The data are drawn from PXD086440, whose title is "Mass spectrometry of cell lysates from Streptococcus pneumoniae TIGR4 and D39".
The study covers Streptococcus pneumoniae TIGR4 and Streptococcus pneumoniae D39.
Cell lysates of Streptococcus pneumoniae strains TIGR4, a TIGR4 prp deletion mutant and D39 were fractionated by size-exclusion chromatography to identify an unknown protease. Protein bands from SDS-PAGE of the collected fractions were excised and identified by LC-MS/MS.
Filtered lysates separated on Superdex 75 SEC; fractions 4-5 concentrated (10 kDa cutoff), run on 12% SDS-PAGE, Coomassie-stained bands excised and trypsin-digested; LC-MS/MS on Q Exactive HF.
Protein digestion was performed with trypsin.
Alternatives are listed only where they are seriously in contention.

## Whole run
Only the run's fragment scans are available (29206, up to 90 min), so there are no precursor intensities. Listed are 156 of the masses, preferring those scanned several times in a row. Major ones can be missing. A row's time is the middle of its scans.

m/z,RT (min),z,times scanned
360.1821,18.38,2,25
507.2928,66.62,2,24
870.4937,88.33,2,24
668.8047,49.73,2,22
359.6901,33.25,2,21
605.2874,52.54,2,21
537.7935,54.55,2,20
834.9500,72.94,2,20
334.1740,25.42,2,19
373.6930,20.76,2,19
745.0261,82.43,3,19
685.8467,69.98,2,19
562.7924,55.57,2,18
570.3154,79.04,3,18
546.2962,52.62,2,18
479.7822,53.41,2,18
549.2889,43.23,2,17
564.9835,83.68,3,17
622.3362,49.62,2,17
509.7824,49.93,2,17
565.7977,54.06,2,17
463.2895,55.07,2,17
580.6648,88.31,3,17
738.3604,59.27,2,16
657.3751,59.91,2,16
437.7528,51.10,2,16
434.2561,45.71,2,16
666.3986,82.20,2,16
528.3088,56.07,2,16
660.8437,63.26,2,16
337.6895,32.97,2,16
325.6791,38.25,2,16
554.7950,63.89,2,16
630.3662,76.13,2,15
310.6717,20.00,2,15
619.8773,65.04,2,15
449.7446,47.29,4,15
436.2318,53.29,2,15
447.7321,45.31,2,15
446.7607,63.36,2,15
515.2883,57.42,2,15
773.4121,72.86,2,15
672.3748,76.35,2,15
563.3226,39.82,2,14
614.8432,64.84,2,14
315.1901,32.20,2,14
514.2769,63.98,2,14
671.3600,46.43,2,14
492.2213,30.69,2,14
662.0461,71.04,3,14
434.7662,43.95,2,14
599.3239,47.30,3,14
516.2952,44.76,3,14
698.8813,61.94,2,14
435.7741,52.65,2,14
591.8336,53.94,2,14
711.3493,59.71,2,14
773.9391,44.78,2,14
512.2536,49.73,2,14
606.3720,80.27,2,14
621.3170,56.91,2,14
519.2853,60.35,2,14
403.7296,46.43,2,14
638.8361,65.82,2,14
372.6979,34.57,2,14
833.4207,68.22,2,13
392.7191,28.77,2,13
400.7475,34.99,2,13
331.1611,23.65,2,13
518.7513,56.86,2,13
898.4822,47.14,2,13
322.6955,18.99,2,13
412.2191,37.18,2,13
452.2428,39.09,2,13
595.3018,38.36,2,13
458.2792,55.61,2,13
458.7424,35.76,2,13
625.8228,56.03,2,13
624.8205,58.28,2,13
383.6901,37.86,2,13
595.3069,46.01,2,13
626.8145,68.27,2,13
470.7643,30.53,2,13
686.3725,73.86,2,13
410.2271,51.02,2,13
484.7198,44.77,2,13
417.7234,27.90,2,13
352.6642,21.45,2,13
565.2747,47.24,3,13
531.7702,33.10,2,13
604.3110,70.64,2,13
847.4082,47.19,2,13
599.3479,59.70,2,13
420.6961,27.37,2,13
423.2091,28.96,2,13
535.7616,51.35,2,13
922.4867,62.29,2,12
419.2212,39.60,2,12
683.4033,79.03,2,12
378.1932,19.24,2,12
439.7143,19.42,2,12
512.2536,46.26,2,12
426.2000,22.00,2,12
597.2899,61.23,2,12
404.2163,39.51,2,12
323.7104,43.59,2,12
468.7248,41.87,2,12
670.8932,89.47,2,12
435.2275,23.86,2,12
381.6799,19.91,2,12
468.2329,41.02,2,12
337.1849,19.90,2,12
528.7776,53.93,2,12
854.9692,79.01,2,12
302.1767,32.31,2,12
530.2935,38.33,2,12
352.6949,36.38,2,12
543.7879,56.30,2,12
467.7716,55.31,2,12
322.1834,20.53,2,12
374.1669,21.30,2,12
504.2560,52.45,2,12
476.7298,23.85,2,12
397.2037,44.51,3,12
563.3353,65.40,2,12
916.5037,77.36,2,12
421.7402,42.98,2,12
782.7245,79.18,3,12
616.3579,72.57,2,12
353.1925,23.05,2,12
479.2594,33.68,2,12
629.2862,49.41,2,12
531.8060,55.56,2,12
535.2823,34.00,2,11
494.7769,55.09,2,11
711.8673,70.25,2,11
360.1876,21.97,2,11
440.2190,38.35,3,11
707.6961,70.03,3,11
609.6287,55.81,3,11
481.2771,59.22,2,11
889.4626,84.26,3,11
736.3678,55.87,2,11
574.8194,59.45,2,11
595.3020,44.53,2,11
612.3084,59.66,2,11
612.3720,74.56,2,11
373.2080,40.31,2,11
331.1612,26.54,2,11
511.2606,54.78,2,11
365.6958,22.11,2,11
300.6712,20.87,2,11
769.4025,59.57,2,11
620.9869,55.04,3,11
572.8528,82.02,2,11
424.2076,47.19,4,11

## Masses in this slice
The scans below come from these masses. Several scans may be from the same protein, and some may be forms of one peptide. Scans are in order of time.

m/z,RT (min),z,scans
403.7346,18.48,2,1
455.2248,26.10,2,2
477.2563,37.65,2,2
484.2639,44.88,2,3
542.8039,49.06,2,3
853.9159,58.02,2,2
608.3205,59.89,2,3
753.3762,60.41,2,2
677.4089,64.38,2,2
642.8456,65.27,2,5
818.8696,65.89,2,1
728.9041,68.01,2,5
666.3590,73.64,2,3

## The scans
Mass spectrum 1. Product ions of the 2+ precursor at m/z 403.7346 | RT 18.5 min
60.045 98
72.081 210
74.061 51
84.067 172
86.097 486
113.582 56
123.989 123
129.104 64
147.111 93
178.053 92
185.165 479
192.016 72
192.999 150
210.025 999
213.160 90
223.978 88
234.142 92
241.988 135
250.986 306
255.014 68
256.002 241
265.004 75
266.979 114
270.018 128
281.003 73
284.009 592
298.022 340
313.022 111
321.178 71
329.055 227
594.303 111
Fragment ions: 147.111 (y1 +K); 234.142 (y2 +S); 321.178 (y3 +S); 594.303 (y6 +ATT); 213.160 (b2 +LV); 185.165 (a2); 60.045 (imm(S)); 72.081 (imm(V)); 86.097 (imm(L/I))
Possible sequences: {"LVATTSSK": "confident, 98%"}
Protein: Penicillin-binding protein 1A (ponA, Q04707) (or a close relative)

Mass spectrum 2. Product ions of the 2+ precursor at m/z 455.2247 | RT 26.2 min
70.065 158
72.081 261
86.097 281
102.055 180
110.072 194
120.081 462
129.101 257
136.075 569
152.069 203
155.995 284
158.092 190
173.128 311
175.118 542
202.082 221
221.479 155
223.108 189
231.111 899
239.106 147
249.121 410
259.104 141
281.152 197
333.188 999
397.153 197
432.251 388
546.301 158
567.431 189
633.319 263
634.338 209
Fragment ions: 175.118 (y1 +R); 333.188 (y3 +GT); 432.251 (y4 +V); 546.301 (y5 +N); 158.092 (y1-NH3); 259.104 (b2-H2O); 102.055 (a1); 249.121 (a2); 202.082 (SN internal); 72.081 (imm(V)); 120.081 (imm(F))
Possible sequences: {"EFSNVGTR": "confident, 99%"}
Protein: Penicillin-binding protein 1A (ponA, Q04707) (or a close relative)

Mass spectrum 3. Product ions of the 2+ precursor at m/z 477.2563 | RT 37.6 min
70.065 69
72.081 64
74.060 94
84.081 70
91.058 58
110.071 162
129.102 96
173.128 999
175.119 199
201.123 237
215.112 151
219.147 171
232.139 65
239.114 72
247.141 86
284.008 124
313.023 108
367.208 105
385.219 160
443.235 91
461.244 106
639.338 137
Fragment ions: 175.119 (y1 +R); 232.139 (y2 +G); 201.123 (b2 +TV); 215.112 (y2-NH3); 74.060 (a1); 173.128 (a2); 72.081 (imm(V))
Possible sequences: {"TVLSYGTGR": "unlikely, 35%"}
Protein: a variant or close relative of Penicillin-binding protein 1A (ponA, Q04707), if the peptide is right

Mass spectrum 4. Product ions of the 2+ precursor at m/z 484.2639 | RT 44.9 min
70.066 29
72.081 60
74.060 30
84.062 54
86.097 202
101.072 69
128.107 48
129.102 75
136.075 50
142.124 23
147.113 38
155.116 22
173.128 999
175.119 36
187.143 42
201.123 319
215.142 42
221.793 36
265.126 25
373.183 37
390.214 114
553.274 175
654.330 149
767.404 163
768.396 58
Fragment ions: 175.119 (y1 +R); 390.214 (y4 +GTG); 553.274 (y5 +Y); 654.330 (y6 +T); 767.404 (y7 +L); 201.123 (b2 +TV); 373.183 (y4-NH3); 74.060 (a1); 173.128 (a2); 72.081 (imm(V)); 86.097 (imm(L/I)); 136.075 (imm(Y))
Possible sequences: {"TVLTYGTGR": "confident, 99%"}
Protein: Penicillin-binding protein 1A (ponA, Q04707)

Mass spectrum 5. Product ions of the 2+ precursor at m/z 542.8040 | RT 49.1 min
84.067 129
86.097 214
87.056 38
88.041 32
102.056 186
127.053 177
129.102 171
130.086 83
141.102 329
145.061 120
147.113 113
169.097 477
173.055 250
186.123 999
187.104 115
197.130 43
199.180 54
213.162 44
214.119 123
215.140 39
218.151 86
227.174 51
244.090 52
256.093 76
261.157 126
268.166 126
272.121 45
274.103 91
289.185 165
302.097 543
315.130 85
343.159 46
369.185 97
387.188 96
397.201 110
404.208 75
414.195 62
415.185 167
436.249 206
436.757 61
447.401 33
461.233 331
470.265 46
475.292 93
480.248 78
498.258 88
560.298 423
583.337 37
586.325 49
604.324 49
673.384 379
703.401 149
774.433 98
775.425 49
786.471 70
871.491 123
Fragment ions: 147.113 (y1 +K); 261.157 (y2 +N); 475.292 (y4 +TL); 703.401 (y6 +VE); 774.433 (y7 +A); 871.491 (y8 +P); 436.249 (y8++); 214.119 (b2 +NV); 129.102 (y1-H2O); 130.086 (y1-NH3); 586.325 (y5-H2O); 87.056 (a1); 186.123 (a2); 268.166 (VPA internal); 498.258 (PAVET internal); 86.097 (imm(L/I)); 102.056 (imm(E))
Possible sequences: {"NVPAVETLNK": "confident, 99%"}
Protein: Penicillin-binding protein 1A (ponA, Q04707) (or a close relative)

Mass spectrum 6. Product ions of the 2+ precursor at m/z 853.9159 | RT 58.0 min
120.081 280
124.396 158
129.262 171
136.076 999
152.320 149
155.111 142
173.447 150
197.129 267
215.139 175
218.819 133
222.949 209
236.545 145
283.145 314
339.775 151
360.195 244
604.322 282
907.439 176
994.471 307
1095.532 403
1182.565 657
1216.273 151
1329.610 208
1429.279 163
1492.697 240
Fragment ions: 907.439 (y8); 994.471 (y9 +S); 1095.532 (y10 +T); 1182.565 (y11 +S); 1329.610 (y12 +F); 1492.697 (y13 +Y); 215.139 (b2 +LT); 197.129 (b2-H2O); 360.195 (b3-H2O); 120.081 (imm(F)); 136.076 (imm(Y))
Possible sequences: {"LTYFSTSTSDQTISR": "likely, 65%", "LTYFSTSTSDQTLSR": "unlikely, 25%"}
I/L variants: identical fragment masses.
Protein: Penicillin-binding protein 1A (ponA, Q04707) (or a close relative)

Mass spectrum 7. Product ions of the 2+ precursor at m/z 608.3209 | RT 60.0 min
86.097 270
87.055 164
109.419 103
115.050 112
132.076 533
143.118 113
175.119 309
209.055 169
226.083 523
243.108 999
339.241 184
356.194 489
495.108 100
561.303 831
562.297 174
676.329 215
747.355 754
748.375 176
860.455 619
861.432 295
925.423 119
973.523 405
Fragment ions: 175.119 (y1 +R); 561.303 (y5); 676.329 (y6 +D); 747.355 (y7 +A); 860.455 (y8 +I); 973.523 (y9 +L); 243.108 (b2 +NQ); 356.194 (b3 +L); 226.083 (b2-NH3); 87.055 (a1); 86.097 (imm(L/I))
Possible sequences: {"NQLIADLGSER": "confident, 99%"}
Protein: Penicillin-binding protein 1A (ponA, Q04707) (or a close relative)

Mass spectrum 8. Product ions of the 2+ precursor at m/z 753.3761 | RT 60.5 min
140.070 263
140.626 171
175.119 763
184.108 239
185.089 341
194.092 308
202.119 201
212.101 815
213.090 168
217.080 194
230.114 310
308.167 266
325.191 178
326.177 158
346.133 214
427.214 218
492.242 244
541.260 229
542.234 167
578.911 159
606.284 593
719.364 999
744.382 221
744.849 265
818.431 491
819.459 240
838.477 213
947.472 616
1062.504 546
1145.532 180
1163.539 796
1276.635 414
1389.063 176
Fragment ions: 175.119 (y1 +R); 492.242 (y4 +TTD); 606.284 (y5 +N); 719.364 (y6 +L); 818.431 (y7 +V); 947.472 (y8 +E); 1062.504 (y9 +D); 1163.539 (y10 +T); 1276.635 (y11 +I); 230.114 (b2 +QT); 1145.532 (y10-H2O); 212.101 (b2-H2O); 213.090 (b2-NH3); 325.191 (b3-H2O); 326.177 (b3-NH3); 427.214 (b4-NH3); 541.260 (b5-H2O); 202.119 (a2); 744.382 (precursor-H2O++); 744.849 (precursor-NH3++); 217.080 (TD internal)
Possible sequences: {"QTITDEVLNTTDR": "confident, 99%"}
Protein: Uncharacterized protein (SPD_0462, A0A0H2ZP80)

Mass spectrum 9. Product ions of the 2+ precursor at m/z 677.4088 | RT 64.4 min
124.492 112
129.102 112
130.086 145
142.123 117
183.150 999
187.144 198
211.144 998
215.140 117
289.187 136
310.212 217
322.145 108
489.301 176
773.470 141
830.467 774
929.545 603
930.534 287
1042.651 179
Fragment ions: 289.187 (y3 +AAK); 489.301 (y5 +TV); 830.467 (y9); 929.545 (y10 +V); 215.140 (b2 +LT); 129.102 (y1-H2O); 130.086 (y1-NH3); 187.144 (a2); 310.212 (PLV internal)
Possible sequences: {"LTPLVGNGLTVAAK": "probable, 90%"}
Protein: Penicillin-binding protein 1A (ponA, Q04707) (or a close relative)

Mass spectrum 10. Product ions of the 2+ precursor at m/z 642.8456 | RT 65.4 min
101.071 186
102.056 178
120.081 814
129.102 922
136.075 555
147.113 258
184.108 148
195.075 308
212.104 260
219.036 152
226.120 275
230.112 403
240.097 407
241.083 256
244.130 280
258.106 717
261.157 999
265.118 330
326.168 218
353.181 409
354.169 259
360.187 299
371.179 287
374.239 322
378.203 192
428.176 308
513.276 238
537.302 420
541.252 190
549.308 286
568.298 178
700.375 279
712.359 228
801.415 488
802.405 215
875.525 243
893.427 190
Fragment ions: 147.113 (y1 +K); 261.157 (y2 +N); 374.239 (y3 +I); 537.302 (y4 +Y); 700.375 (y5 +Y); 801.415 (y6 +T); 258.106 (b2 +QE); 129.102 (y1-H2O); 244.130 (y2-NH3); 240.097 (b2-H2O); 241.083 (b2-NH3); 353.181 (b3-H2O); 354.169 (b3-NH3); 568.298 (b5-NH3); 101.071 (a1); 230.112 (a2); 265.118 (TY internal); 378.203 (LTY internal); 102.056 (imm(E)); 136.075 (imm(Y))
Possible sequences: {"QEILTYYINK": "confident, 99%"}
Protein: Penicillin-binding protein 1A (ponA, Q04707) (or a close relative)

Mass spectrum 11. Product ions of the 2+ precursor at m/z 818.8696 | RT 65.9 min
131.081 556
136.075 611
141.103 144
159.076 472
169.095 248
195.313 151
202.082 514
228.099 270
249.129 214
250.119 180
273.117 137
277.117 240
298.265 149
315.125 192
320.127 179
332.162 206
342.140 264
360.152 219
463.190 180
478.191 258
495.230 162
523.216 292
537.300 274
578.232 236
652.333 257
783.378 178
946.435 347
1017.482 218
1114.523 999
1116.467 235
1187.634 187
Fragment ions: 537.300 (y4); 652.333 (y5 +D); 783.378 (y6 +M); 946.435 (y7 +Y); 1017.482 (y8 +A); 1114.523 (y9 +P); 159.076 (b2 +SA); 360.152 (b4 +SN); 523.216 (b5 +Y); 228.099 (b3-H2O); 342.140 (b4-H2O); 131.081 (a2); 202.082 (SN internal); 332.162 (YPA internal); 578.232 (PAYMD internal); 136.075 (imm(Y))
Possible sequences: {"SASNYPAYMDNYLK": "likely, 75%", "SANSYPAYMDNYLK": "unlikely, 15%"}
More than one peptide fits the precursor and some of the fragments.
Protein: Penicillin-binding protein 1A (ponA, Q04707) (or a close relative), if the peptide is right

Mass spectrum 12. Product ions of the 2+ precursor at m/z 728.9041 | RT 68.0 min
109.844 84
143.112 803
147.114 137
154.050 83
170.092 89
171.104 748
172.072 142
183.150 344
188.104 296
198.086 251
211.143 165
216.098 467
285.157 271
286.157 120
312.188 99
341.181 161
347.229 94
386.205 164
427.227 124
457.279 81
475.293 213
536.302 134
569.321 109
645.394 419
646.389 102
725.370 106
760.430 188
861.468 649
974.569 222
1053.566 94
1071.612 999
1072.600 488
Fragment ions: 147.114 (y1 +K); 347.229 (y3 +SL); 475.293 (y4 +Q); 645.394 (y6 +GL); 760.430 (y7 +D); 861.468 (y8 +T); 974.569 (y9 +I); 1071.612 (y10 +P); 536.302 (y10++); 285.157 (b3 +AVN); 386.205 (b4 +T); 457.279 (y4-H2O); 183.150 (PI-CO internal); 188.104 (NT-CO internal); 198.086 (NT-H2O internal); 211.143 (PI internal); 216.098 (NT internal)
Possible sequences: {"AVNTPITDGLQSLK": "confident, 99%"}
Protein: Penicillin-binding protein 1A (ponA, Q04707) (or a close relative)

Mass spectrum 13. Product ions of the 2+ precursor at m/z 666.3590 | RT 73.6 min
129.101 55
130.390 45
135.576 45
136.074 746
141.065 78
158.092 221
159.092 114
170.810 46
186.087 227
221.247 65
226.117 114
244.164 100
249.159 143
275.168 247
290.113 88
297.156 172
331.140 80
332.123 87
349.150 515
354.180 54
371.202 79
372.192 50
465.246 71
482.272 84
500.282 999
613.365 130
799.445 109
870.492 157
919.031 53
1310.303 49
Fragment ions: 275.168 (y3 +AGK); 500.282 (y5 +PQ); 613.365 (y6 +L); 799.445 (y7 +W); 870.492 (y8 +A); 186.087 (b2 +NA); 349.150 (b3 +Y); 129.101 (y1-H2O); 331.140 (b3-H2O); 332.123 (b3-NH3); 158.092 (a2); 226.117 (PQ internal); 297.156 (PQA internal); 136.074 (imm(Y)); 159.092 (imm(W))
Possible sequences: {"NAYLAWLPQAGK": "confident, 99%"}
Protein: Penicillin-binding protein 1A (ponA, Q04707) (or a close relative)

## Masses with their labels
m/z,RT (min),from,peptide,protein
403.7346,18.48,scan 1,LVATTSSK,ponA (or a close relative)
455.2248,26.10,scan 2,EFSNVGTR,ponA (or a close relative)
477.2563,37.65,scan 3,TVLSYGTGR (only a guess),"a variant or close relative of ponA, if the peptide is right"
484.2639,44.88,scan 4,TVLTYGTGR,ponA
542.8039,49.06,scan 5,NVPAVETLNK,ponA (or a close relative)
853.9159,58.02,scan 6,LTYFSTSTSDQTISR (I or L uncertain),ponA (or a close relative)
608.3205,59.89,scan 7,NQLIADLGSER,ponA (or a close relative)
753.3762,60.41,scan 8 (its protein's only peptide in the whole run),QTITDEVLNTTDR,Uncharacterized protein (A0A0H2ZP80) (rests on one peptide)
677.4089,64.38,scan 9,LTPLVGNGLTVAAK,ponA (or a close relative)
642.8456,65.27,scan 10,QEILTYYINK,ponA (or a close relative)
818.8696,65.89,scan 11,SASNYPAYMDNYLK (uncertain),"ponA (or a close relative), if the peptide is right"
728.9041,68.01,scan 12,AVNTPITDGLQSLK,ponA (or a close relative)
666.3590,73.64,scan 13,NAYLAWLPQAGK,ponA (or a close relative)

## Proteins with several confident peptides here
- Scans 1, 2, 4, 5, 6, 7, 9, 10, 12 and 13: 10 peptides of Penicillin-binding protein 1A (ponA, Q04707). These scans cover residues 47-54, 60-70, 132-146, 164-173, 250-263, 430-439, 514-521, 537-557 and 603-616 of its 719 residues. 9 of the peptides could also come from a close relative. Scans 3 and 11 may belong here too.